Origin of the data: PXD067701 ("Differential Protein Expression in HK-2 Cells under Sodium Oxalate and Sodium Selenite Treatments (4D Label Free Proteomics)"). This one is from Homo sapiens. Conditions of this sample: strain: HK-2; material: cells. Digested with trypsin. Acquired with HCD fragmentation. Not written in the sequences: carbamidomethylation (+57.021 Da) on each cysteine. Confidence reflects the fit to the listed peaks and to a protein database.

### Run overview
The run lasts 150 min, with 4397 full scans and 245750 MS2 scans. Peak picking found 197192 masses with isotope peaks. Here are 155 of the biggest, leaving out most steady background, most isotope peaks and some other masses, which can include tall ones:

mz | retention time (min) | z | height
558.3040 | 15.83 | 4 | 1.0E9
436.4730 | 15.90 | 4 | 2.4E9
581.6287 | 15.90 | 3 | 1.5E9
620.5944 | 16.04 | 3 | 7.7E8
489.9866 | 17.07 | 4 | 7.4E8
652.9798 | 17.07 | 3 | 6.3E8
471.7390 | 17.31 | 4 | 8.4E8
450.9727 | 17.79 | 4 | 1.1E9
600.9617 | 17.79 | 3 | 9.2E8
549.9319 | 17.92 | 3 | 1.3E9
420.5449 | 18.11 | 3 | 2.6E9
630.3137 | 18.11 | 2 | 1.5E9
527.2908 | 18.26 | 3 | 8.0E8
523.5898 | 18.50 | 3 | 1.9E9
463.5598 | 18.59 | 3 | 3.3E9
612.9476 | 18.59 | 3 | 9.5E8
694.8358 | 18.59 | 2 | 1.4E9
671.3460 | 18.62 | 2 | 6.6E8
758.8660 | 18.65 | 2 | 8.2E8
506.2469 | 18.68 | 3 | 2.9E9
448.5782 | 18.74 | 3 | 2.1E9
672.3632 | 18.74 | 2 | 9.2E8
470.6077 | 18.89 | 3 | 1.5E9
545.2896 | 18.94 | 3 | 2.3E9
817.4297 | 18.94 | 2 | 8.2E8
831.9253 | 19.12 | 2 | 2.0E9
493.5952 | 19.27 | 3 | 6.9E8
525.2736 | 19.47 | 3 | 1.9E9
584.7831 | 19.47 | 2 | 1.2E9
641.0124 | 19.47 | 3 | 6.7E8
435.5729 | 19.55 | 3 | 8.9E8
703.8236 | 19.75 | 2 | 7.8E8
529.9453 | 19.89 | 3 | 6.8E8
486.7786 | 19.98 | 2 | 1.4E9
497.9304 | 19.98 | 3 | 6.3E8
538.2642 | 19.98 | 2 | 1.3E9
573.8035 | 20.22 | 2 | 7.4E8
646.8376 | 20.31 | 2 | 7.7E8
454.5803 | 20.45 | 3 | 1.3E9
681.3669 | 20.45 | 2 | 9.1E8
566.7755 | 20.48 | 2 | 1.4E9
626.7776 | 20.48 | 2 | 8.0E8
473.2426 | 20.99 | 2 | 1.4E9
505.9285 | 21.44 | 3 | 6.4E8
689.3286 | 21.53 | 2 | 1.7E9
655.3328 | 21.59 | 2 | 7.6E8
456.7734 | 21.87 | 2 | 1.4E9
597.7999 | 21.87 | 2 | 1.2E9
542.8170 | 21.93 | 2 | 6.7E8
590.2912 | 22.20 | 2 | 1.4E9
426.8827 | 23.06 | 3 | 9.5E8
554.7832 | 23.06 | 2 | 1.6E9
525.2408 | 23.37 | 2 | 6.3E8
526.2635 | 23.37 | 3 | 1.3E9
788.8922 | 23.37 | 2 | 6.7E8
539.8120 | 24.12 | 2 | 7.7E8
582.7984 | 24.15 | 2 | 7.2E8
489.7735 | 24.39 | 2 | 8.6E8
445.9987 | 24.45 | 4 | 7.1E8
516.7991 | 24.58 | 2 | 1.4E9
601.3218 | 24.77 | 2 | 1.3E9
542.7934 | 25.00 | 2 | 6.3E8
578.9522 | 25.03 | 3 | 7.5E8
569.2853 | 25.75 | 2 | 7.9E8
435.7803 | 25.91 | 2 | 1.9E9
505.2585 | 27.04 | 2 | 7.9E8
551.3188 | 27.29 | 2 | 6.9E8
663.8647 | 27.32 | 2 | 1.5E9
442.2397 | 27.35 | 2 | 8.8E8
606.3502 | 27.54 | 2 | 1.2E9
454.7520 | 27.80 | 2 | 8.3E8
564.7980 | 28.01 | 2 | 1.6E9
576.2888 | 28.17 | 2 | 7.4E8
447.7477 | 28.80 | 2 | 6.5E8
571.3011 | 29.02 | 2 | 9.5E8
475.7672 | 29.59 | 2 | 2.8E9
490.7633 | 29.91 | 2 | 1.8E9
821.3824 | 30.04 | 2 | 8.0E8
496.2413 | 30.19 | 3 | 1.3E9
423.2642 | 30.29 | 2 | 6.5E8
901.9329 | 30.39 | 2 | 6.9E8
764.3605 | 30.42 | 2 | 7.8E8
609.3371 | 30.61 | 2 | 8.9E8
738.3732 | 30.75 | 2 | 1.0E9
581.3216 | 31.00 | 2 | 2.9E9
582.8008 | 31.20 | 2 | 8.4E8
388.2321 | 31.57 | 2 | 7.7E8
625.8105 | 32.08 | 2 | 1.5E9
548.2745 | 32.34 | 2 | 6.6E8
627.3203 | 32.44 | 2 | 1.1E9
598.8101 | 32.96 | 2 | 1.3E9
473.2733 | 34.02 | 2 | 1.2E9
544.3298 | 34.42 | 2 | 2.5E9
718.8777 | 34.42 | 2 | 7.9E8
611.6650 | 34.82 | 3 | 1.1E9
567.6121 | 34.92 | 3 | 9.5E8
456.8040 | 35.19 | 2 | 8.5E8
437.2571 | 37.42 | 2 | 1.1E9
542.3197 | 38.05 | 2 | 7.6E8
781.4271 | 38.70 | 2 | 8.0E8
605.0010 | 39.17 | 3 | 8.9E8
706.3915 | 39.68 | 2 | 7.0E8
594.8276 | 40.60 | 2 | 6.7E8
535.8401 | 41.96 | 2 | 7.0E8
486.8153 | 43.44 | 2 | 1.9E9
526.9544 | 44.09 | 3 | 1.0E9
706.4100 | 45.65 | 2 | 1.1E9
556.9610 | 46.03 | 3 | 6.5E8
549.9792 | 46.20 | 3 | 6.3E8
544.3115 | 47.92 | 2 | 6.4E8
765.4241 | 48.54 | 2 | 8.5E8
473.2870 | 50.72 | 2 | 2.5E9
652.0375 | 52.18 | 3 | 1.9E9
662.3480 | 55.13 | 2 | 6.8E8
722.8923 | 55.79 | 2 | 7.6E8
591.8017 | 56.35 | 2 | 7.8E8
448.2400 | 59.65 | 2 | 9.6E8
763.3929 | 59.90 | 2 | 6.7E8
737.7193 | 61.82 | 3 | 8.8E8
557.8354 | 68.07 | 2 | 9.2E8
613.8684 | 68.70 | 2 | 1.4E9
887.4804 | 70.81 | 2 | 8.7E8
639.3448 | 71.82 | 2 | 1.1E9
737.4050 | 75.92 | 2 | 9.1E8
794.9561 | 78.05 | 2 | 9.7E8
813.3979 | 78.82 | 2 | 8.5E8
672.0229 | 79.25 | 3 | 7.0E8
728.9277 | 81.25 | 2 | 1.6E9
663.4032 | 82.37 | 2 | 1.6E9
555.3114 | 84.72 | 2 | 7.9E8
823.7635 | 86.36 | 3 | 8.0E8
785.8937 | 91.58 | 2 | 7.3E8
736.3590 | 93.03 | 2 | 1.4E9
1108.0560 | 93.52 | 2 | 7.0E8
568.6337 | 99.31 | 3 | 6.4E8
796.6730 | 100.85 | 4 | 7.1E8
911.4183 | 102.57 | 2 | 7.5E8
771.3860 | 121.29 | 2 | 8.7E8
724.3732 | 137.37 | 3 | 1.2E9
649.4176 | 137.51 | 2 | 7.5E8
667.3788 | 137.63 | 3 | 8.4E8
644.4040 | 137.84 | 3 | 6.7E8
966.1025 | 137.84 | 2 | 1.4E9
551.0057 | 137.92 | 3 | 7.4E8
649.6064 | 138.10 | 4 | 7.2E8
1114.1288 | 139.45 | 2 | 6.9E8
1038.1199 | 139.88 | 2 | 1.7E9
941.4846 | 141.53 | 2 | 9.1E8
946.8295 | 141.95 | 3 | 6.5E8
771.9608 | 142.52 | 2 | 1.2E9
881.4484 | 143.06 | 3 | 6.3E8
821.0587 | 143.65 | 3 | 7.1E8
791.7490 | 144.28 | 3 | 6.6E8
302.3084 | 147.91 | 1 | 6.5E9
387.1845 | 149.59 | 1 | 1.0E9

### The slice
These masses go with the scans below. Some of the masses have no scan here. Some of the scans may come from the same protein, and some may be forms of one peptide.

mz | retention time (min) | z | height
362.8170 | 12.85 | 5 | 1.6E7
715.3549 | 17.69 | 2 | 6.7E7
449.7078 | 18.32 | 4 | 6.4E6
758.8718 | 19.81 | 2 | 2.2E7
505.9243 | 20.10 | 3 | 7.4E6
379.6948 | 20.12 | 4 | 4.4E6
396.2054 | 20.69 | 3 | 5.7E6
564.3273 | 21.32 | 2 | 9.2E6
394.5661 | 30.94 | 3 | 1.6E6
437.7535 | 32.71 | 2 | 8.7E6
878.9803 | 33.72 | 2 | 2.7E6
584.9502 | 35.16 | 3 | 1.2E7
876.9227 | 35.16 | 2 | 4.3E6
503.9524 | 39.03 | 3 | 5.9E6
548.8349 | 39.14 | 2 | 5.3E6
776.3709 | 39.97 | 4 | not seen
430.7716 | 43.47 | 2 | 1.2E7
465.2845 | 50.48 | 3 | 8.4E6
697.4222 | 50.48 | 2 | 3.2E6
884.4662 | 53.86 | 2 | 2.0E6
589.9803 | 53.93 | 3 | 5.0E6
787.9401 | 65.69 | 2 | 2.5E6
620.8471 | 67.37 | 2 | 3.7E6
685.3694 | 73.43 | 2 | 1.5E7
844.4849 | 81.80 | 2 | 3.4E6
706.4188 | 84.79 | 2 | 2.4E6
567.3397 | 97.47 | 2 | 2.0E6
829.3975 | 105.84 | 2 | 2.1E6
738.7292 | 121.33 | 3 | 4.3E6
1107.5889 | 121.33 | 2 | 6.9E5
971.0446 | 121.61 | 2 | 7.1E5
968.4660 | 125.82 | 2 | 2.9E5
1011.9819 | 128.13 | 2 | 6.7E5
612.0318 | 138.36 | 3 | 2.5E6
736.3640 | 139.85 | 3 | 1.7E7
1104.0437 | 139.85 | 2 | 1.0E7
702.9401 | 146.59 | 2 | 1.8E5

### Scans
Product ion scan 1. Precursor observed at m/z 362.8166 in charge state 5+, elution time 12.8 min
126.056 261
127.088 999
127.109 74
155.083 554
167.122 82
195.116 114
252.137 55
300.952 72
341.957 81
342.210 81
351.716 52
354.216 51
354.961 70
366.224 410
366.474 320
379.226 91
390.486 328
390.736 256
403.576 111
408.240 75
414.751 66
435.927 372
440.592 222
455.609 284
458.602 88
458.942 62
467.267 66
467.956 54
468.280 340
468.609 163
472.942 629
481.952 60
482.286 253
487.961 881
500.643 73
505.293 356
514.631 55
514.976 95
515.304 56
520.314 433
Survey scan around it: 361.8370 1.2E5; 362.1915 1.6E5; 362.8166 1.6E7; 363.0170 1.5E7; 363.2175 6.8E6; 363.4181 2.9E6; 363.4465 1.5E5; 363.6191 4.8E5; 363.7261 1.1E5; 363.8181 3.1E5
Best hit: not identified

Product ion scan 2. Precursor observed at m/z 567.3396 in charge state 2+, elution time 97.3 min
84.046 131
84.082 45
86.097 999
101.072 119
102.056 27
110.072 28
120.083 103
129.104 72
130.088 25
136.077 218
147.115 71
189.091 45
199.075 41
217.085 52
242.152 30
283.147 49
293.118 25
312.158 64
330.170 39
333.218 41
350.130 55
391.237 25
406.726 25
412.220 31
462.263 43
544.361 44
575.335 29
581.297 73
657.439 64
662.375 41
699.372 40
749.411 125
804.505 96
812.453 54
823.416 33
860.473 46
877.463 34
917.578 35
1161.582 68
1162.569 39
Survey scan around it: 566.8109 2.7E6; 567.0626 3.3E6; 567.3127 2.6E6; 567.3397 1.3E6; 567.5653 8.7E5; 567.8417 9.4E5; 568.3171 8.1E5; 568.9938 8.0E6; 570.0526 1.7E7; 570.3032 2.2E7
Best hit: no confident match

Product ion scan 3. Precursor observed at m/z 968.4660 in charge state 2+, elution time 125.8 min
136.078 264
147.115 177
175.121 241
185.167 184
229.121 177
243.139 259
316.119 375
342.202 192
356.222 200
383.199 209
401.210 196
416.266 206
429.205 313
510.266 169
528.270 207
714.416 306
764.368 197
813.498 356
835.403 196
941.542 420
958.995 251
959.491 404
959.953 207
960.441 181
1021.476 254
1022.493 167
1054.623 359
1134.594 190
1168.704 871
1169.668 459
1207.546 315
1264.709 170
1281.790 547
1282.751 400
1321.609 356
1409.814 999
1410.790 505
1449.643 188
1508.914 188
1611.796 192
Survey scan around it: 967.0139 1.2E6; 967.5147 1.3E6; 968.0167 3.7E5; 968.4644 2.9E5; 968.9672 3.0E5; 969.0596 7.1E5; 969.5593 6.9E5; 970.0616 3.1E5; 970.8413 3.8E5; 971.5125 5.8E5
Best hit: EILMQNWDAAMEDLTR [confident]
Protein: Eukaryotic translation initiation factor 3 subunit E (EIF3E, P60228)
Peak identities:
- 175.12: y1 +R
- 764.37: y6
- 835.40: y7 +A
- 1021.48: y9 +DA
- 1207.55: y10 +W
- 1321.61: y11 +N
- 1449.64: y12 +Q
- 243.14: b2 +EI
- 356.22: b3 +L
- 959.95: prec-NH3++

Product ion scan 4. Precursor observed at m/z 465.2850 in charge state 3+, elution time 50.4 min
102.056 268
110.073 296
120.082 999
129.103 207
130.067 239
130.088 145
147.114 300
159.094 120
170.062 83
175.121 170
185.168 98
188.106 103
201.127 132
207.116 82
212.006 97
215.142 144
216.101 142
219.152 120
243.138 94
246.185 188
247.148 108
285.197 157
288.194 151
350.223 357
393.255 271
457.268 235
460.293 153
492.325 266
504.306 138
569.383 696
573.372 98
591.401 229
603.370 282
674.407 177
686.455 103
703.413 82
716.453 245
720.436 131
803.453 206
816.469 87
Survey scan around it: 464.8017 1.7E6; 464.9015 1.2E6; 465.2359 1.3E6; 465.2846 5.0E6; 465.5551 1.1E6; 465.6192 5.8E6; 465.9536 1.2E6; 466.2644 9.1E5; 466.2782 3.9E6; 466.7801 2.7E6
Best hit: LVHPGVAEVVFVK [confident]
Protein: Polymerase delta-interacting protein 3 (POLDIP3, Q9BY77)
Peak identities:
- 147.11: y1 +K
- 246.19: y2 +V
- 393.26: y3 +F
- 492.33: y4 +V
- 591.40: y5 +V
- 720.44: y6 +E
- 350.22: b3 +LVH
- 504.31: b5 +PG
- 603.37: b6 +V
- 674.41: b7 +A
- 803.45: b8 +E
- 129.10: y1-H2O
- 130.09: y1-NH3
- 703.41: y6-NH3
- 185.17: a2
- 219.15: int VF-CO
- 247.15: int VF
- 102.06: E immonium
- 110.07: H immonium
- 120.08: F immonium

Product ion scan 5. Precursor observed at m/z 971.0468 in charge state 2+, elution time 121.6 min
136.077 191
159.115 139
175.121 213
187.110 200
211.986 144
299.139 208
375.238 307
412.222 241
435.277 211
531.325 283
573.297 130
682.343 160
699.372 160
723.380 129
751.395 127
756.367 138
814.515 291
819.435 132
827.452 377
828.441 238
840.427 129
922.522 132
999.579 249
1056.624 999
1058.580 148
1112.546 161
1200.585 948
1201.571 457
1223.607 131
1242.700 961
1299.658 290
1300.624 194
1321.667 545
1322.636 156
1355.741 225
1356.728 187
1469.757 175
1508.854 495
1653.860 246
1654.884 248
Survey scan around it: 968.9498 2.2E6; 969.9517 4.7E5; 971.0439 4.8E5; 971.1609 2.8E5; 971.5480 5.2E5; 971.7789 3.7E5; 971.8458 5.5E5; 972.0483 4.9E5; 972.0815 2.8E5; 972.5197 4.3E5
Best hit: SVTPSNLWGGQGLLGVSIR [confident]
Protein: Golgi reassembly-stacking protein 2 (GORASP2, Q9H8Y8)
Peak identities:
- 175.12: y1 +R
- 375.24: y3 +SI
- 531.33: y5 +GV
- 814.52: y8 +GLL
- 999.58: y10 +GQ
- 1056.62: y11 +G
- 1242.70: y12 +W
- 827.45: y16++
- 187.11: b2 +SV
- 699.37: b7
- 1653.86: b17
- 682.34: b7-NH3
- 159.12: a2
- 299.14: int PSN
- 412.22: int PSNL

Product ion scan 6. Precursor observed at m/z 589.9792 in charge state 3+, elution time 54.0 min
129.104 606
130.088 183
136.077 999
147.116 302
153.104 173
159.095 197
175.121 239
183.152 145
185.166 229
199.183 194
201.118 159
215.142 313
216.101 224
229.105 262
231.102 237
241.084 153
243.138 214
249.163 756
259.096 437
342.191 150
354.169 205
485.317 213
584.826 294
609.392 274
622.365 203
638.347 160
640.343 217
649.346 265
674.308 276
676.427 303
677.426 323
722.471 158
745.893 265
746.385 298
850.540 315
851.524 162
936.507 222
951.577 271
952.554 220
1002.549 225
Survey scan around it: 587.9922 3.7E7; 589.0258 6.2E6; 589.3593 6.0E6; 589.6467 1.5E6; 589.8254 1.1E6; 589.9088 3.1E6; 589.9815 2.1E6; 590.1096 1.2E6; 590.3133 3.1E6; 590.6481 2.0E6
Best hit: EEIVEGCTGALHILAR [confident]
Protein: Junction plakoglobin (JUP, P14923) (or a close relative)
Peak identities:
- 175.12: y1 +R
- 609.39: y5
- 722.47: y6 +L
- 850.54: y8 +GA
- 951.58: y9 +T
- 584.83: y11++ +GC
- 649.35: y12++ +E
- 259.10: b2 +EE
- 640.34: y12-H2O++
- 241.08: b2-H2O
- 354.17: b3-H2O
- 231.10: a2

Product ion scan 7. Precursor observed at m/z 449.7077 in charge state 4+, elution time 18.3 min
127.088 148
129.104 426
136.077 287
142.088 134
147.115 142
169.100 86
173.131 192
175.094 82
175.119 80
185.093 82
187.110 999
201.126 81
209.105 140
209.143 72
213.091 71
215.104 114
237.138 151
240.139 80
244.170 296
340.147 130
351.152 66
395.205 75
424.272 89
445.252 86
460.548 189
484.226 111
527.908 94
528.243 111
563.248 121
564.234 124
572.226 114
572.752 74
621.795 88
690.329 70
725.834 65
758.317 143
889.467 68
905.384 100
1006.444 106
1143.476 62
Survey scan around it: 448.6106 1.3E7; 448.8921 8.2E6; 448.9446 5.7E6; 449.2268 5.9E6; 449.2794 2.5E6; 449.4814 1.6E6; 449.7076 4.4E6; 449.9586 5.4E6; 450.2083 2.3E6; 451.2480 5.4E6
Best hit: DVMAHVHTFGHCCPK [confident]
Protein: Adenylosuccinate lyase (ADSL, P30566)
Peak identities:
- 147.12: y1 +K
- 244.17: y2 +P
- 564.23: y4 +CC
- 351.15: y5++ +H
- 758.32: y6 +G
- 905.38: y7 +F
- 1006.44: y8 +T
- 1143.48: y9 +H
- 621.80: y10++ +V
- 690.33: y11++ +H
- 460.55: y11+++
- 725.83: y12++ +A
- 484.23: y12+++
- 527.91: y13+++ +M
- 215.10: b2 +DV
- 129.10: y1-H2O
- 563.25: y9-H2O++
- 187.11: a2
- 209.11: int AH
- 209.14: int HV-CO
- 237.14: int HV
- 340.15: int MAH
- 528.24: y13+++ M+1

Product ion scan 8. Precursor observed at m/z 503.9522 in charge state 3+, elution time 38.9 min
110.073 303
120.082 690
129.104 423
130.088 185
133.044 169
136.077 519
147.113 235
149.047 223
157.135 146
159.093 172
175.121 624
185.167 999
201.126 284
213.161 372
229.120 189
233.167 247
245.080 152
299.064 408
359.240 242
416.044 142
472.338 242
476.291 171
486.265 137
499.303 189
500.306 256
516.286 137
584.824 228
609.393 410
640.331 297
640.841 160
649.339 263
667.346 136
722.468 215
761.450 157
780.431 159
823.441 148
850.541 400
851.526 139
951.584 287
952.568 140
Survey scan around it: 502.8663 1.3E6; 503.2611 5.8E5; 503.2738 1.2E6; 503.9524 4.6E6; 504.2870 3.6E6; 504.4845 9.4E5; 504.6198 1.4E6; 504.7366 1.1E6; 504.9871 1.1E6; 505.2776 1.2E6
Compared with scan 6, this peptide measures about 258.08 Da lighter. Recurring here: that scan's y1, y5, y6, y8, y9, y11++ and y12++.
Best hit: IVEGCTGALHILAR [confident]
Protein: Junction plakoglobin (JUP, P14923) (or a close relative)
Peak identities:
- 175.12: y1 +R
- 359.24: y3 +LA
- 609.39: y5 +HI
- 722.47: y6 +L
- 850.54: y8 +GA
- 951.58: y9 +T
- 476.29: y9++
- 584.82: y11++ +GC
- 649.34: y12++ +E
- 213.16: b2 +IV
- 640.33: y12-H2O++
- 640.84: y12-NH3++
- 185.17: a2
- 201.13: int VE-CO
- 229.12: int VE
- 110.07: H immonium
- 133.04: C(cam) immonium

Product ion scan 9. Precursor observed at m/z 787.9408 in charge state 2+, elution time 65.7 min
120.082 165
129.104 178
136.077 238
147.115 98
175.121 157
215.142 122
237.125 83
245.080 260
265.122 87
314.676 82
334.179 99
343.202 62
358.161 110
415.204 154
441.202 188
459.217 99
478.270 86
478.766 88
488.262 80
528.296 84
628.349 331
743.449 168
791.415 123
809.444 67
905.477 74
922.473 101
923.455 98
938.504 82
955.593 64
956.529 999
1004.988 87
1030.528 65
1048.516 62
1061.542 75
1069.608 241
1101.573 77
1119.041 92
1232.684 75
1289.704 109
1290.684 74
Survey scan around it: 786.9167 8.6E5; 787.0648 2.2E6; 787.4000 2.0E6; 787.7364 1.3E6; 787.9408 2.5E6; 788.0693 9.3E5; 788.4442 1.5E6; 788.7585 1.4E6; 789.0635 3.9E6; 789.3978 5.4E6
Best hit: ATLGYLPTQQDVLR [probable]
Protein: Guanine nucleotide-binding protein subunit alpha-11 (GNA11, P29992)
Peak identities:
- 175.12: y1 +R
- 956.53: y8
- 478.77: y8++
- 1069.61: y9 +L
- 1232.68: y10 +Y
- 1289.70: y11 +G
- 343.20: b4
- 488.26: b5-H2O
- 334.18: int LGY
- 136.08: Y immonium

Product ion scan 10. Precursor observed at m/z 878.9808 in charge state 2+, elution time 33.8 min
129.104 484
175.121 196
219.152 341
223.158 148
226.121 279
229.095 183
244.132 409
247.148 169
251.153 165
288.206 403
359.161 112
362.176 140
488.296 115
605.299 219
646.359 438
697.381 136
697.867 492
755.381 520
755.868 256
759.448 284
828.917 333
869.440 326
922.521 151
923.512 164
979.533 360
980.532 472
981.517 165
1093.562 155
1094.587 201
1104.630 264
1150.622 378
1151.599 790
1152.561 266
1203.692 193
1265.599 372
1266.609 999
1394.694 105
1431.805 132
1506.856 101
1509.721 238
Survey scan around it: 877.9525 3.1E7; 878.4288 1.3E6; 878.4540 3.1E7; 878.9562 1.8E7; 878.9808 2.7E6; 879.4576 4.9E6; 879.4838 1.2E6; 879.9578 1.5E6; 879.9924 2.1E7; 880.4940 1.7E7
Best hit: HIVVSCAAGVTISSVEK [possible]; WVRYIGRSGIYETR as its M+1 isotope [unlikely]
Protein: Pyrroline-5-carboxylate reductase 2 (PYCR2, Q96C36), if the peptide is right
Peak identities (first sequence):
- 251.15: b2 +HI
- 129.10: y1-H2O
- 223.16: a2

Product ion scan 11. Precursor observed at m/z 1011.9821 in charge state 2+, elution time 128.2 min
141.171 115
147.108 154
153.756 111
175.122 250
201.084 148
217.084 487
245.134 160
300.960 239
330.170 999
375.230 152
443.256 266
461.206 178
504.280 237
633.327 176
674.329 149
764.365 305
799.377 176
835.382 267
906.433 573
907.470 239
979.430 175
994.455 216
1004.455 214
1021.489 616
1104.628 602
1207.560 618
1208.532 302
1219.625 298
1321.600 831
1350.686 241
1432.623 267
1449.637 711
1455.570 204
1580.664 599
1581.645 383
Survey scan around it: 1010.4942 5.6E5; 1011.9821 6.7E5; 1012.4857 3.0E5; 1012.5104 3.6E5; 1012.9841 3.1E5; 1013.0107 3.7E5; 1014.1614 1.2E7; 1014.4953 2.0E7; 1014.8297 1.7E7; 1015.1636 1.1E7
Relative to scan 3, this peptide measures about 87.03 Da heavier. Recurring here: scan 3's y1, y6, y9, y10, y11 and y12. Shifted by that mass: that scan's b2 to 330.17 (b3 here), b3 to 443.26 (b4 here).
Best hit: SEILMQNWDAAMEDLTR [confident]
Protein: Eukaryotic translation initiation factor 3 subunit E (EIF3E, P60228)
Peak identities:
- 175.12: y1 +R
- 504.28: y4 +DLT
- 633.33: y5 +E
- 764.37: y6 +M
- 835.38: y7 +A
- 906.43: y8 +A
- 1021.49: y9 +D
- 1207.56: y10 +W
- 1321.60: y11 +N
- 1449.64: y12 +Q
- 1580.66: y13 +M
- 217.08: b2 +SE
- 330.17: b3 +I
- 443.26: b4 +L
- 1004.46: y9-NH3
- 1432.62: y12-NH3
- 799.38: b7-NH3
- 245.13: int LM

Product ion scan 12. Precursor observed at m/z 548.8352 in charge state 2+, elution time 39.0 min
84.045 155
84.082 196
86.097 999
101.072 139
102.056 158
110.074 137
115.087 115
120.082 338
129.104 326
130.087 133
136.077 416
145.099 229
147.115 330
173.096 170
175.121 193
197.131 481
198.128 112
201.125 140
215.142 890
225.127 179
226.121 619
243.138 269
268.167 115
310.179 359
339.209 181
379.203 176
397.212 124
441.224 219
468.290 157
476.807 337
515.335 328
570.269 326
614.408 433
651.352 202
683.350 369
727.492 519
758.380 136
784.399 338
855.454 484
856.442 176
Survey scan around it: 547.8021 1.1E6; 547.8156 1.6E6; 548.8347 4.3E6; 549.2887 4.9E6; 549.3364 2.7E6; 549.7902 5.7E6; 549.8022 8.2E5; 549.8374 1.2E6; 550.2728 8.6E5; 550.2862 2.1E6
Best hit: GSPQLVAAVVR [confident]
Protein: Junction plakoglobin (JUP, P14923)
Peak identities:
- 175.12: y1 +R
- 515.34: y5
- 614.41: y6 +V
- 727.49: y7 +L
- 476.81: y9++ +PQ
- 468.29: y9-NH3++
- 339.21: int PQL
- 84.05: Q-NH3 immonium
- 86.10: L/I immonium
- 101.07: Q immonium

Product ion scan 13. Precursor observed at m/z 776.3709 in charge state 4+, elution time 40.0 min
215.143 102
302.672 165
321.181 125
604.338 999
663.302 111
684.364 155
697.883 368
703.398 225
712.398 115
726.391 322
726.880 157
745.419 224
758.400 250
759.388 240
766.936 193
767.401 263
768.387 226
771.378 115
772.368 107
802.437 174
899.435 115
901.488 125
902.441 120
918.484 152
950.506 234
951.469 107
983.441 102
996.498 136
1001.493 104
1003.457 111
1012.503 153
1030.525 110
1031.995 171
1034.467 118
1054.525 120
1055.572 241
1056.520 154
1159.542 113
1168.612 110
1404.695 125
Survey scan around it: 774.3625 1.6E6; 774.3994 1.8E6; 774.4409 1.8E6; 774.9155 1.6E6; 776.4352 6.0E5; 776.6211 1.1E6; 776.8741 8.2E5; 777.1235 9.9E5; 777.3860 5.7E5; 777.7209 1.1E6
Best hit: VTEWQQTYTYDSGIHSGANTCVPSVSSK [possible]
Protein: Junction plakoglobin (JUP, P14923), if the peptide is right
Peak identities:
- 321.18: y3 +SSK
- 604.34: y6 +PSV
- 302.67: y6++
- 703.40: y7 +V
- 772.37: b6

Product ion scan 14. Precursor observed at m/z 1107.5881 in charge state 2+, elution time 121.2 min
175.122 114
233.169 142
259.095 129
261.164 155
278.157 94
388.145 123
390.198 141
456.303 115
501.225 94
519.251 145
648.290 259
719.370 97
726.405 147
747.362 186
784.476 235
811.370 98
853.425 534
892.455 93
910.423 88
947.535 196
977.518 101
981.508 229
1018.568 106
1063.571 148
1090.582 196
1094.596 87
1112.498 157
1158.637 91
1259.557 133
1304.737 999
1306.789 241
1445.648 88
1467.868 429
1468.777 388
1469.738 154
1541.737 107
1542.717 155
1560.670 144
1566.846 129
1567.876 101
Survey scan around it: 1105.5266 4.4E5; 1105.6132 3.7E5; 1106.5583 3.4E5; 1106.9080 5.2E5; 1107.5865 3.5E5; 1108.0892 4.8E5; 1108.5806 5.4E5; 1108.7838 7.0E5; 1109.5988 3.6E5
Best hit: FLEEEVYPLLKPYESVMK [confident]
Protein: Adenylosuccinate lyase (ADSL, P30566)
Peak identities:
- 278.16: y2 +MK
- 853.43: y7
- 981.51: y8 +K
- 1094.60: y9 +L
- 1304.74: y11 +PL
- 1566.85: y13 +VY
- 977.52: y16++ +EEE
- 261.16: b2 +FL
- 390.20: b3 +E
- 519.25: b4 +E
- 648.29: b5 +E
- 747.36: b6 +V
- 910.42: b7 +Y
- 501.23: b4-H2O
- 233.17: a2
- 719.37: a6
- 259.10: int EE

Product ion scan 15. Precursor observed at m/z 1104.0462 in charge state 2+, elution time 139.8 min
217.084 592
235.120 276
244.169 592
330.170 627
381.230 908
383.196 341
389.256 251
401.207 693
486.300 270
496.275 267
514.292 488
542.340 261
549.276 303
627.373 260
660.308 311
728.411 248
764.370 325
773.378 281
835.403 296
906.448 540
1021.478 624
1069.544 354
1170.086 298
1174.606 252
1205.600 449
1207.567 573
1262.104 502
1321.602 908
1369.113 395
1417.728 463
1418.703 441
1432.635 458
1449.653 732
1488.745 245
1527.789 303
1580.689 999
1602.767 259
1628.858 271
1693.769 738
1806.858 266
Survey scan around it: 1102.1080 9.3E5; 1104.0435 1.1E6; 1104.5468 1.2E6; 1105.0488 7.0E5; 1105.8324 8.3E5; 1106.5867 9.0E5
Compared with scan 11, this peptide measures about 184.13 Da heavier. Recurring here: that scan's y6, y8, y9, y10, y11, y12 and y13. Moved by the same mass: scan 11's b2 to 401.21 (b4 here), b3 to 514.29 (b5 here), b4 to 627.37 (b6 here).
Best hit: LASEILMQNWDAAMEDLTR [confident]
Protein: Eukaryotic translation initiation factor 3 subunit E (EIF3E, P60228)
Peak identities:
- 389.26: y3 +LTR
- 764.37: y6 +MED
- 835.40: y7 +A
- 906.45: y8 +A
- 1021.48: y9 +D
- 1207.57: y10 +W
- 1321.60: y11 +N
- 1449.65: y12 +Q
- 1580.69: y13 +M
- 1693.77: y14 +L
- 1806.86: y15 +I
- 401.21: b4
- 514.29: b5 +I
- 627.37: b6 +L
- 1432.64: y12-NH3
- 383.20: b4-H2O
- 496.28: b5-H2O
- 244.17: a3
- 486.30: a5
- 217.08: int SE
- 330.17: int SEI

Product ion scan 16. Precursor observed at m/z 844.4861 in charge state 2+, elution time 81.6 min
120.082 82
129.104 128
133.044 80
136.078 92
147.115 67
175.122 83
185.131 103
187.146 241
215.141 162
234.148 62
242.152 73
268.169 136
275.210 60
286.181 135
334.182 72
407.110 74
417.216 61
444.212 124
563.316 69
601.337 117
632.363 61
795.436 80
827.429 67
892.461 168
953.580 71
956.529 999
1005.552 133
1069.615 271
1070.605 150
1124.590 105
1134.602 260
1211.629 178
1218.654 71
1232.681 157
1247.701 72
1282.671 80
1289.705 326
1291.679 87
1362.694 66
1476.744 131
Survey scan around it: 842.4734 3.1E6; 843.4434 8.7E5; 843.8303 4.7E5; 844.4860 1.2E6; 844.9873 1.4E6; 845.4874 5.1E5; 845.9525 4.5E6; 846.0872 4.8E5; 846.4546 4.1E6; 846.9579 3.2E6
Against scan 9, this peptide measures about 113.09 Da heavier. Shared peaks include that scan's y1, y8, y9, y10 and y11.
Best hit: IATLGYLPTQQDVLR [confident]
Protein: Guanine nucleotide-binding protein subunit alpha-11 (GNA11, P29992)
Peak identities:
- 175.12: y1 +R
- 956.53: y8
- 1069.62: y9 +L
- 1232.68: y10 +Y
- 1289.71: y11 +G
- 185.13: b2 +IA
- 286.18: b3 +T
- 268.17: b3-H2O
- 601.34: b6-H2O
- 187.15: int TL-CO
- 215.14: int TL
- 334.18: int LGY
- 136.08: Y immonium

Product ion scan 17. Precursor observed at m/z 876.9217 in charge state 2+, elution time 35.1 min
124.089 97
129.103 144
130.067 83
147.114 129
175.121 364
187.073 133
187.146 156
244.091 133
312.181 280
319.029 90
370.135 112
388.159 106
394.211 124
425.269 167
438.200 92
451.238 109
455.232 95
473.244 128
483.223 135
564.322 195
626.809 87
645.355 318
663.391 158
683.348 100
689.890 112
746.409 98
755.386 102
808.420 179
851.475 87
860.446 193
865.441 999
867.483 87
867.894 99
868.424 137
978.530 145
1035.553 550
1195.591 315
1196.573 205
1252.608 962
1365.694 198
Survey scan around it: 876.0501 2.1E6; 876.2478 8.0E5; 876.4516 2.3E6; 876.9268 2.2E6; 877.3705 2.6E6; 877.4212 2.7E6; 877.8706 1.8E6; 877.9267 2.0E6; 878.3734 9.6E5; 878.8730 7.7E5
Best hit: GGEGSLGCGIGYGYLHR [confident]
Protein: Golgi reassembly-stacking protein 2 (GORASP2, Q9H8Y8) (or a close relative)
Peak identities:
- 175.12: y1 +R
- 312.18: y2 +H
- 425.27: y3 +L
- 645.36: y5 +GY
- 808.42: y6 +Y
- 865.44: y7 +G
- 978.53: y8 +I
- 1035.55: y9 +G
- 1195.59: y10 +C
- 1252.61: y11 +G
- 626.81: y11++
- 1365.69: y12 +L
- 683.35: y12++
- 755.39: y14++ +GS
- 370.14: b5-H2O
- 483.22: b6-H2O
- 187.07: int GE

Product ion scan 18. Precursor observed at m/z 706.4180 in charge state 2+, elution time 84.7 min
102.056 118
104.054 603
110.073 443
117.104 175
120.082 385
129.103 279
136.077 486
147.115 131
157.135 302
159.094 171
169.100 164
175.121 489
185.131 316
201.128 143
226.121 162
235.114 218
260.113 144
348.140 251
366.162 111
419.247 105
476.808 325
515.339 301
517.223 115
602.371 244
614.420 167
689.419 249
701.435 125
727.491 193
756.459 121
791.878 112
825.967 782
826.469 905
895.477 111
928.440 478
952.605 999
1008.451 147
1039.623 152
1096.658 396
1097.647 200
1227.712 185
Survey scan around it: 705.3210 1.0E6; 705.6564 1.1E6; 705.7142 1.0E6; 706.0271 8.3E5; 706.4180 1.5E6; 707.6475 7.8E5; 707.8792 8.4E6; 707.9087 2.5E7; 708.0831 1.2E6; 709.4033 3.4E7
Against scan 12, the neutral mass is about 315.17 Da heavier. The peaks in common include scan 12's y1, y5, y7 and y9++.
Best hit: ALMGSPQLVAAVVR [confident]
Protein: Junction plakoglobin (JUP, P14923)
Peak identities:
- 175.12: y1 +R
- 515.34: y5
- 727.49: y7 +LV
- 952.61: y9 +PQ
- 476.81: y9++
- 1039.62: y10 +S
- 1096.66: y11 +G
- 1227.71: y12 +M
- 185.13: b2 +AL
- 157.14: a2
- 104.05: M immonium

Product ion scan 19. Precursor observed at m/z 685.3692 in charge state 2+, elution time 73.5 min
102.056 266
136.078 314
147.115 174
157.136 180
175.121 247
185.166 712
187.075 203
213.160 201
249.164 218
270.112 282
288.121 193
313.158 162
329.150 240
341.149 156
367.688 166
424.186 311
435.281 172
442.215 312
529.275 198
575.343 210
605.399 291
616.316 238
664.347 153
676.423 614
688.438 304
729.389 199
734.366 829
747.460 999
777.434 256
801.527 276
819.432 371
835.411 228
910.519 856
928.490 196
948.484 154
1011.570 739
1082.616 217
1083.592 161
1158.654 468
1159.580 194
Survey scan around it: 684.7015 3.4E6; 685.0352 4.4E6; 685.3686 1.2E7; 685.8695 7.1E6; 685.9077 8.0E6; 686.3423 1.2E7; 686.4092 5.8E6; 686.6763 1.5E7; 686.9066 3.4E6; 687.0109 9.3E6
Best hit: EGTATYAAAVLFR [confident]
Protein: Junction plakoglobin (JUP, P14923)
Peak identities:
- 175.12: y1 +R
- 435.28: y3 +LF
- 676.42: y6 +AAV
- 747.46: y7 +A
- 910.52: y8 +Y
- 1011.57: y9 +T
- 1082.62: y10 +A
- 187.08: b2 +EG
- 288.12: b3 +T
- 270.11: b3-H2O
- 341.15: b4-H2O
- 102.06: a1
- 185.17: int VL-CO
- 213.16: int VL
- 136.08: Y immonium

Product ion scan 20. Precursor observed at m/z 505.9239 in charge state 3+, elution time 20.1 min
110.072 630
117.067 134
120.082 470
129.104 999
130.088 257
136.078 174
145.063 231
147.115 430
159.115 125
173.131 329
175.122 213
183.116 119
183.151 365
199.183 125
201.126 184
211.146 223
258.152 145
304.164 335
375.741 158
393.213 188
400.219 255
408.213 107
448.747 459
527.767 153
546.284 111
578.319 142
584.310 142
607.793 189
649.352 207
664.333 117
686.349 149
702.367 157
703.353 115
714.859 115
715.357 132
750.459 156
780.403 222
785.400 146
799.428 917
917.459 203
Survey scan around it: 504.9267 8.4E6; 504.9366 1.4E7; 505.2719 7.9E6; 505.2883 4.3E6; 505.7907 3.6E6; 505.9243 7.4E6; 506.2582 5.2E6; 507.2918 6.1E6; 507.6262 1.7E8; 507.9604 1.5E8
Best hit: SGGFLHHMAGLSSSK [confident]
Protein: Polymerase delta-interacting protein 3 (POLDIP3, Q9BY77)
Peak identities:
- 147.12: y1 +K
- 408.21: y4 +SSS
- 578.32: y6 +GL
- 649.35: y7 +A
- 780.40: y8 +M
- 917.46: y9 +H
- 527.77: y10++ +H
- 584.31: y11++ +L
- 686.35: y13++ +GF
- 714.86: y14++ +G
- 145.06: b2 +SG
- 129.10: y1-H2O
- 130.09: y1-NH3
- 117.07: a2
- 110.07: H immonium
- 120.08: F immonium
- 715.36: y14++ M+1

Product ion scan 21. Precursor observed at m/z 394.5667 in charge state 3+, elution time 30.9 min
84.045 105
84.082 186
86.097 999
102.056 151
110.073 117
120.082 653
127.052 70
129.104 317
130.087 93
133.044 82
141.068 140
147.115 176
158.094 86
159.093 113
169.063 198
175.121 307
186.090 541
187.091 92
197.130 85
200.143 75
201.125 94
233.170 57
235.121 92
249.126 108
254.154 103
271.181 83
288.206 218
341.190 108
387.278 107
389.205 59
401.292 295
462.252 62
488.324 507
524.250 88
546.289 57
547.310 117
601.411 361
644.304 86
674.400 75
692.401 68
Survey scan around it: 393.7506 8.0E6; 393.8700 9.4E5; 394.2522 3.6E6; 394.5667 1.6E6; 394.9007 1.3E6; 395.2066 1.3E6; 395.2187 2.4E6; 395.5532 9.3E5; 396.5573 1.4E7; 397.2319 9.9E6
Best hit: HPGVAEVVFVK [unlikely]
Protein: Polymerase delta-interacting protein 3 (POLDIP3, Q9BY77), if the peptide is right
Peak identities:
- 147.12: y1 +K
- 197.13: y3++ +FV
- 235.12: b2 +HP
- 462.25: b5 +GVA
- 129.10: y1-H2O
- 130.09: y1-NH3
- 84.05: E-H2O immonium
- 84.08: K-NH3 immonium
- 102.06: E immonium
- 110.07: H immonium
- 120.08: F immonium

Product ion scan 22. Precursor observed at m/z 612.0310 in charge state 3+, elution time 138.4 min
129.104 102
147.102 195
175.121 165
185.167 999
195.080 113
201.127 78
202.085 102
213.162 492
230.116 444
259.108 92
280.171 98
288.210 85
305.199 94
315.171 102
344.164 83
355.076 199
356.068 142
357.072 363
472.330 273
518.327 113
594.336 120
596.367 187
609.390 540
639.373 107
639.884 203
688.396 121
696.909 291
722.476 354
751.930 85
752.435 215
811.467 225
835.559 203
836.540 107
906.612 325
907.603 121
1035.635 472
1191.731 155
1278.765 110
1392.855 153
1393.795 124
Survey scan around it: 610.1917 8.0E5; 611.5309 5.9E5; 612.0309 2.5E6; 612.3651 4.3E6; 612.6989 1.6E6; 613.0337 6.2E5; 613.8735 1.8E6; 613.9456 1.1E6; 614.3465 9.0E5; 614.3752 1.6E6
Best hit: LVTQNSGVEALIHAILR [confident]
Protein: Junction plakoglobin (JUP, P14923)
Peak identities:
- 175.12: y1 +R
- 288.21: y2 +L
- 472.33: y4 +AI
- 609.39: y5 +H
- 305.20: y5++
- 722.48: y6 +I
- 835.56: y7 +L
- 1035.64: y9 +EA
- 518.33: y9++
- 1191.73: y11 +GV
- 596.37: y11++
- 1278.77: y12 +S
- 639.88: y12++
- 696.91: y13++ +N
- 811.47: y15++ +TQ
- 213.16: b2 +LV
- 688.40: y13-NH3++
- 751.93: y14-H2O++
- 185.17: a2
- 201.13: int VT
- 202.09: int NS
- 230.12: int TQ
- 259.11: int NSG

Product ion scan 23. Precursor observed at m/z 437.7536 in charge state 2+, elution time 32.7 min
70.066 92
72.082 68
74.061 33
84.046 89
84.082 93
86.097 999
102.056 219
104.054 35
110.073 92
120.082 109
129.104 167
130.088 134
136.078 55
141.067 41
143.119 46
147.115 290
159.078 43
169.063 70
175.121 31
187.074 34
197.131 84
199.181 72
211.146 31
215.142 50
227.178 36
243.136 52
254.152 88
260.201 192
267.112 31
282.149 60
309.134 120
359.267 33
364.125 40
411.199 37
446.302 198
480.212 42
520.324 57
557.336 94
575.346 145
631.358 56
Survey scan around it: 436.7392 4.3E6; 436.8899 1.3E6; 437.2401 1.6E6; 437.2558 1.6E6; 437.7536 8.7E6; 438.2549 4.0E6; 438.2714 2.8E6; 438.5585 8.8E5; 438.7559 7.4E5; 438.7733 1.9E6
Best hit: EGLESVLK [confident]
Protein: Junction plakoglobin (JUP, P14923)
Peak identities:
- 147.12: y1 +K
- 260.20: y2 +L
- 359.27: y3 +V
- 446.30: y4 +S
- 575.35: y5 +E
- 187.07: b2 +EG
- 129.10: y1-H2O
- 130.09: y1-NH3
- 215.14: y4-NH3++
- 557.34: y5-H2O
- 169.06: b2-H2O
- 282.15: b3-H2O
- 102.06: a1
- 159.08: a2
- 243.14: int LE
- 72.08: V immonium
- 84.05: E-H2O immonium
- 84.08: K-NH3 immonium
- 86.10: L/I immonium

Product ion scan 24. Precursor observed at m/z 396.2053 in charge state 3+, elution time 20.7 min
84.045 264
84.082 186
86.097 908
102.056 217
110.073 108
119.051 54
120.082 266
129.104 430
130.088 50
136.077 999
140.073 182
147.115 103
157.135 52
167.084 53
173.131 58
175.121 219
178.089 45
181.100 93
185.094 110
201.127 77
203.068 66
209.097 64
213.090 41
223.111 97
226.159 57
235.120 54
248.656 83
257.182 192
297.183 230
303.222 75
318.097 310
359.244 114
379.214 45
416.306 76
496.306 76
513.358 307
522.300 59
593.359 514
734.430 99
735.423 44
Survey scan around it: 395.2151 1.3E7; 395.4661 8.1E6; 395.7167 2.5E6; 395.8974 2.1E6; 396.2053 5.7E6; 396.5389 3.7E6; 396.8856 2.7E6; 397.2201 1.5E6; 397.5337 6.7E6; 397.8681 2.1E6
Best hit: YSDDIPHALR [likely]
Protein: Eukaryotic translation initiation factor 3 subunit E (EIF3E, P60228), if the peptide is right
Peak identities:
- 175.12: y1 +R
- 359.24: y3 +AL
- 496.31: y4 +H
- 248.66: y4++
- 593.36: y5 +P
- 297.18: y5++
- 223.11: a2
- 203.07: int SD
- 235.12: int PH
- 318.10: int SDD
- 86.10: L/I immonium
- 110.07: H immonium
- 136.08: Y immonium

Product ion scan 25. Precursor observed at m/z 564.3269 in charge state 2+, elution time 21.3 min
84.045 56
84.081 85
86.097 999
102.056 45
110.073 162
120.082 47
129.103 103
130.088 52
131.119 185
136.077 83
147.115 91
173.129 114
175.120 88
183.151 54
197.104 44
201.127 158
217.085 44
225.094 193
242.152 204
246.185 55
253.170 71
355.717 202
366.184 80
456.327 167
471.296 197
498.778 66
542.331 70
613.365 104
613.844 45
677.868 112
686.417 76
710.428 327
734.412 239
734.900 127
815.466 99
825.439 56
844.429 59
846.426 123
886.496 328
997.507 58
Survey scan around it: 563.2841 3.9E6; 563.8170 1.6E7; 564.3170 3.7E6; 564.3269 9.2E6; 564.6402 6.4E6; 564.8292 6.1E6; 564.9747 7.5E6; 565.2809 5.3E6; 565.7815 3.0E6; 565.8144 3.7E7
Best hit: LQAETEPIVK [confident]
Protein: Eukaryotic translation initiation factor 3 subunit E (EIF3E, P60228)
Peak identities:
- 147.12: y1 +K
- 246.19: y2 +V
- 456.33: y4 +PI
- 686.42: y6 +TE
- 815.47: y7 +E
- 886.50: y8 +A
- 242.15: b2 +LQ
- 129.10: y1-H2O
- 130.09: y1-NH3
- 498.78: y9-H2O++
- 84.05: E-H2O immonium
- 84.08: K-NH3 immonium
- 86.10: L/I immonium
- 102.06: E immonium

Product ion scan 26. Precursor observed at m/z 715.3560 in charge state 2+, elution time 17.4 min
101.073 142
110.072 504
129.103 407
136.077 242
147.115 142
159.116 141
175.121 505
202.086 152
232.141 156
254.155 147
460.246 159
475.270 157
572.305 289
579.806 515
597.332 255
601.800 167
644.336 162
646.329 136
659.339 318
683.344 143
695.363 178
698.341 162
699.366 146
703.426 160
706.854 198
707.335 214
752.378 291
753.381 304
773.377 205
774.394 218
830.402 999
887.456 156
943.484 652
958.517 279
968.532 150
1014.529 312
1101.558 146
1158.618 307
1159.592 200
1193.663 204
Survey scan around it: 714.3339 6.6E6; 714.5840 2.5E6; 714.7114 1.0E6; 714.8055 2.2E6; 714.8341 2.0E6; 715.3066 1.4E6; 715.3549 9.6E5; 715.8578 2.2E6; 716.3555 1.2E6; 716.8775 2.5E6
Best hit: VDNSALGNSPYHR [confident]
Protein: Large ribosomal subunit protein uL14m (MRPL14, Q6P1L8)
Peak identities:
- 175.12: y1 +R
- 572.31: y4 +PYH
- 659.34: y5 +S
- 773.38: y6 +N
- 830.40: y7 +G
- 943.48: y8 +L
- 1014.53: y9 +A
- 1101.56: y10 +S
- 706.85: prec-NH3++
- 110.07: H immonium
- 136.08: Y immonium

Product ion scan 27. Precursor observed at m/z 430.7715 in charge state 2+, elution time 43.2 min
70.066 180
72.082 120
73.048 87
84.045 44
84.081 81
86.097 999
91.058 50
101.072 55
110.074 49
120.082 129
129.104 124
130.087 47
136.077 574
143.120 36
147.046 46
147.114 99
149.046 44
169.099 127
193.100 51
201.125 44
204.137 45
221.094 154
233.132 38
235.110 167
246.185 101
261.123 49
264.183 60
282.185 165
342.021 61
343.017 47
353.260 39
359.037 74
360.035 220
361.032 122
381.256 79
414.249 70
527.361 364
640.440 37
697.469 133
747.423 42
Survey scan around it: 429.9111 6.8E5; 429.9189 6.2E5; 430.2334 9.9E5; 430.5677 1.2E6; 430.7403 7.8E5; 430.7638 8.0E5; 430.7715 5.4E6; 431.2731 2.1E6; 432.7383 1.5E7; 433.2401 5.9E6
Best hit: YGIPAIVK [confident]
Protein: Junction plakoglobin (JUP, P14923)
Peak identities:
- 147.11: y1 +K
- 246.19: y2 +V
- 527.36: y5 +PAI
- 264.18: y5++
- 640.44: y6 +I
- 697.47: y7 +G
- 221.09: b2 +YG
- 129.10: y1-H2O
- 130.09: y1-NH3
- 193.10: a2
- 169.10: int PA
- 282.19: int IPA
- 381.26: int PAIV
- 70.07: P immonium
- 72.08: V immonium
- 84.08: K-NH3 immonium
- 86.10: L/I immonium
- 136.08: Y immonium

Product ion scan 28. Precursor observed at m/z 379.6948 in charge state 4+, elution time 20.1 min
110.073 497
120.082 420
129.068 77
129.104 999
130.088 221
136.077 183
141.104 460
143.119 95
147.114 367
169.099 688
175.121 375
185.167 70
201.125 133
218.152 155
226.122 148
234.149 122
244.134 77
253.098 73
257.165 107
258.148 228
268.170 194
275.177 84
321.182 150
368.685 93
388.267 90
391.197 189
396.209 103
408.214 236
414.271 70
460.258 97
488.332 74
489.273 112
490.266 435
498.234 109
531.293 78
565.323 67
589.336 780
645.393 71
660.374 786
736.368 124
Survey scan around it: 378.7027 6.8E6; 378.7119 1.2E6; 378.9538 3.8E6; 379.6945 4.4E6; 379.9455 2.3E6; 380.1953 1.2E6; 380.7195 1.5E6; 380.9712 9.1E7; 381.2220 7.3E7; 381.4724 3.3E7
Best hit: SGGFLHHMAGLSSSK [probable]
Protein: Polymerase delta-interacting protein 3 (POLDIP3, Q9BY77)
Peak identities:
- 147.11: y1 +K
- 234.15: y2 +S
- 321.18: y3 +S
- 408.21: y4 +S
- 736.37: b7
- 368.69: b7++
- 498.23: b10++ +MAG
- 129.10: y1-H2O
- 130.09: y1-NH3
- 258.15: int GLS
- 110.07: H immonium
- 120.08: F immonium

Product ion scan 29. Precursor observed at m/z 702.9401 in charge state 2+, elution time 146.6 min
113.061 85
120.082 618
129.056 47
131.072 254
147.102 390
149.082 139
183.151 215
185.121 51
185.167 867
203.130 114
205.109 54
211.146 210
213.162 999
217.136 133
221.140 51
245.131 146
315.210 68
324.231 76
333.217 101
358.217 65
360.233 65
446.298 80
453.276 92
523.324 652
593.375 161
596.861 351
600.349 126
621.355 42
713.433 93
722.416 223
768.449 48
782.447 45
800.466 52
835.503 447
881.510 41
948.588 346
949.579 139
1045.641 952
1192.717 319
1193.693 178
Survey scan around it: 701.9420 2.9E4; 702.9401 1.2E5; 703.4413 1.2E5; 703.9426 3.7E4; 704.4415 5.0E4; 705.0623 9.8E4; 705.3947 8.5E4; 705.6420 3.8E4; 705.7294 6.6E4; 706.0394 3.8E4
Best hit: LVFPLLEFLSVK [confident]
Protein: Eukaryotic translation initiation factor 3 subunit E (EIF3E, P60228)
Peak identities:
- 333.22: y3 +SVK
- 446.30: y4 +L
- 593.38: y5 +F
- 722.42: y6 +E
- 835.50: y7 +L
- 948.59: y8 +L
- 1045.64: y9 +P
- 523.32: y9++
- 1192.72: y10 +F
- 596.86: y10++
- 213.16: b2 +LV
- 360.23: b3 +F
- 315.21: y3-H2O
- 185.17: a2
- 183.15: int PL-CO
- 211.15: int PL
- 217.14: int FP-CO
- 245.13: int FP
- 324.23: int PLL
- 358.22: int FPL
- 453.28: int PLLE
- 600.35: int PLLEF
- 713.43: int PLLEFL
- 120.08: F immonium

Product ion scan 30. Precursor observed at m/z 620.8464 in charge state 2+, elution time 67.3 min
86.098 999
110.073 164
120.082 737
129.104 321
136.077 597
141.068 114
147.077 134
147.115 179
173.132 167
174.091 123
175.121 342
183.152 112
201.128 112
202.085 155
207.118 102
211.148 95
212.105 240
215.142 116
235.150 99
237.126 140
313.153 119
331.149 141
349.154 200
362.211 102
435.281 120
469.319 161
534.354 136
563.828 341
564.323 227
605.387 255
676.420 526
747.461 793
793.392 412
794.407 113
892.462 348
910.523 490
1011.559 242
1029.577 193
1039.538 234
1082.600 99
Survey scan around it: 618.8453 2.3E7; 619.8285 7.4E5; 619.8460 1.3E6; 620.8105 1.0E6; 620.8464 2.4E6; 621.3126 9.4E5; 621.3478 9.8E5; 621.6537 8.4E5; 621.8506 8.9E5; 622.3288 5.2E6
Relative to scan 19, this peptide measures about 129.05 Da lighter. Shared peaks include scan 19's y1, y3, y6, y7, y8, y9 and y10.
Best hit: GTATYAAAVLFR [confident]
Protein: Junction plakoglobin (JUP, P14923)
Peak identities:
- 175.12: y1 +R
- 435.28: y3 +LF
- 534.35: y4 +V
- 605.39: y5 +A
- 676.42: y6 +A
- 747.46: y7 +A
- 910.52: y8 +Y
- 1011.56: y9 +T
- 1082.60: y10 +A
- 141.07: b2-H2O
- 212.11: b3-H2O
- 313.15: b4-H2O
- 86.10: L/I immonium
- 120.08: F immonium
- 136.08: Y immonium

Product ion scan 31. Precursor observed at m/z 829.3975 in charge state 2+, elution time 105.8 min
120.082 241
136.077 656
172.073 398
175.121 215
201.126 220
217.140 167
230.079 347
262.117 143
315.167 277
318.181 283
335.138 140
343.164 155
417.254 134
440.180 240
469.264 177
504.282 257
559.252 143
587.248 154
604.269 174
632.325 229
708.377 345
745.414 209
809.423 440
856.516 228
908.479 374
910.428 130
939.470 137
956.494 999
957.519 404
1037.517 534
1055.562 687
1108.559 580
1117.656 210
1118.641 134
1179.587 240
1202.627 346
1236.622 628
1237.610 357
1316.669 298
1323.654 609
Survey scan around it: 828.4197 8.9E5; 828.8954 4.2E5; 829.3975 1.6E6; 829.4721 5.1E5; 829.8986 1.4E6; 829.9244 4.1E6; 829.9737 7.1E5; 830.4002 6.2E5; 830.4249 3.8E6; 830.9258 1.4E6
Best hit: GNYSGAAEYLYFFR [confident]
Protein: Eukaryotic translation initiation factor 3 subunit E (EIF3E, P60228)
Peak identities:
- 175.12: y1 +R
- 469.26: y3 +FF
- 632.33: y4 +Y
- 745.41: y5 +L
- 908.48: y6 +Y
- 1037.52: y7 +E
- 1108.56: y8 +A
- 1179.59: y9 +A
- 1236.62: y10 +G
- 1323.65: y11 +S
- 172.07: b2 +GN
- 335.14: b3 +Y
- 120.08: F immonium
- 136.08: Y immonium

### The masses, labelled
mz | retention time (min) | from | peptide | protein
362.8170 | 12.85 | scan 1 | unknown | -
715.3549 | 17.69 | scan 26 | VDNSALGNSPYHR | MRPL14
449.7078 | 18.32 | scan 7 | DVMAHVHTFGHCCPK | ADSL
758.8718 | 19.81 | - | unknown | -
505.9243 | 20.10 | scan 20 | SGGFLHHMAGLSSSK | POLDIP3
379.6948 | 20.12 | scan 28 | SGGFLHHMAGLSSSK | POLDIP3
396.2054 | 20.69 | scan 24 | YSDDIPHALR (uncertain) | EIF3E, if the peptide is right
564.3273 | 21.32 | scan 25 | LQAETEPIVK | EIF3E
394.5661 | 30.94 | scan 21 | HPGVAEVVFVK (only a guess) | POLDIP3, if the peptide is right
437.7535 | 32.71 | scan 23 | EGLESVLK | JUP
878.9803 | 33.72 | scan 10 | HIVVSCAAGVTISSVEK (uncertain) | PYCR2, if the peptide is right
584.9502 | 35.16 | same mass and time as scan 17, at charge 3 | GGEGSLGCGIGYGYLHR | GORASP2 (or a close relative)
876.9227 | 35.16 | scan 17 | GGEGSLGCGIGYGYLHR | GORASP2 (or a close relative)
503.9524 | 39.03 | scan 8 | IVEGCTGALHILAR | JUP (or a close relative)
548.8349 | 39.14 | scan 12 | GSPQLVAAVVR | JUP
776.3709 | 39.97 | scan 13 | VTEWQQTYTYDSGIHSGANTCVPSVSSK (uncertain) | JUP, if the peptide is right
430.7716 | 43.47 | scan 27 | YGIPAIVK | JUP
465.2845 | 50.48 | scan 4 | LVHPGVAEVVFVK | POLDIP3
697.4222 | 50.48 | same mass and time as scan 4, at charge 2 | LVHPGVAEVVFVK | POLDIP3
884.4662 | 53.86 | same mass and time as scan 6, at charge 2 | EEIVEGCTGALHILAR | JUP (or a close relative)
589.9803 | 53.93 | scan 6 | EEIVEGCTGALHILAR | JUP (or a close relative)
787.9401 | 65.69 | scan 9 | ATLGYLPTQQDVLR | GNA11
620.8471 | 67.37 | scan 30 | GTATYAAAVLFR | JUP
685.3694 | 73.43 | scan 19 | EGTATYAAAVLFR | JUP
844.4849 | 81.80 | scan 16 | IATLGYLPTQQDVLR | GNA11
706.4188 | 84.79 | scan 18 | ALMGSPQLVAAVVR | JUP
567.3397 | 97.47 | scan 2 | unknown | -
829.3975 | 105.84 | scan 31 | GNYSGAAEYLYFFR | EIF3E
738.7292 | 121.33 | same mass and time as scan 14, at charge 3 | FLEEEVYPLLKPYESVMK | ADSL
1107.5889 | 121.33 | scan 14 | FLEEEVYPLLKPYESVMK | ADSL
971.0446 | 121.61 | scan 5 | SVTPSNLWGGQGLLGVSIR | GORASP2
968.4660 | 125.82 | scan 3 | EILMQNWDAAMEDLTR | EIF3E
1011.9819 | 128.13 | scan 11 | SEILMQNWDAAMEDLTR | EIF3E
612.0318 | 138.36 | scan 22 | LVTQNSGVEALIHAILR | JUP
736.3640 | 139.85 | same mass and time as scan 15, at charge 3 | LASEILMQNWDAAMEDLTR | EIF3E
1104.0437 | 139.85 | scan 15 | LASEILMQNWDAAMEDLTR | EIF3E
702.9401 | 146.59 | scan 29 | LVFPLLEFLSVK | EIF3E

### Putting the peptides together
- Scans 3, 11, 15, 25, 29 and 31: 6 peptides of Eukaryotic translation initiation factor 3 subunit E (EIF3E, P60228). These scans cover residues 18-29, 84-93, 142-155 and 173-191 of its 445 residues. Scan 24 may belong here too.
- Scans 4, 20 and 28: 2 peptides of Polymerase delta-interacting protein 3 (POLDIP3, Q9BY77). These scans cover residues 204-218 and 311-323 of its 421 residues. Scan 21 may belong here too.
- Scans 5 and 17: 2 peptides of Golgi reassembly-stacking protein 2 (GORASP2, Q9H8Y8). These scans cover residues 83-101 and 185-201 of its 452 residues. 1 of the peptides could also come from a close relative.
- Scans 6, 8, 12, 18, 19, 22, 23, 27 and 30: 9 peptides of Junction plakoglobin (JUP, P14923). These scans cover residues 178-191, 387-394, 428-444, 480-487, 557-572 and 639-651 of its 745 residues. 2 of the peptides could also come from a close relative. Scan 13 may belong here too.
- Scans 7 and 14: 2 peptides of Adenylosuccinate lyase (ADSL, P30566). These scans cover residues 87-101 and 460-477 of its 484 residues.
- Scans 9 and 16: 2 peptides of Guanine nucleotide-binding protein subunit alpha-11 (GNA11, P29992). These scans cover residues 167-181 of its 359 residues.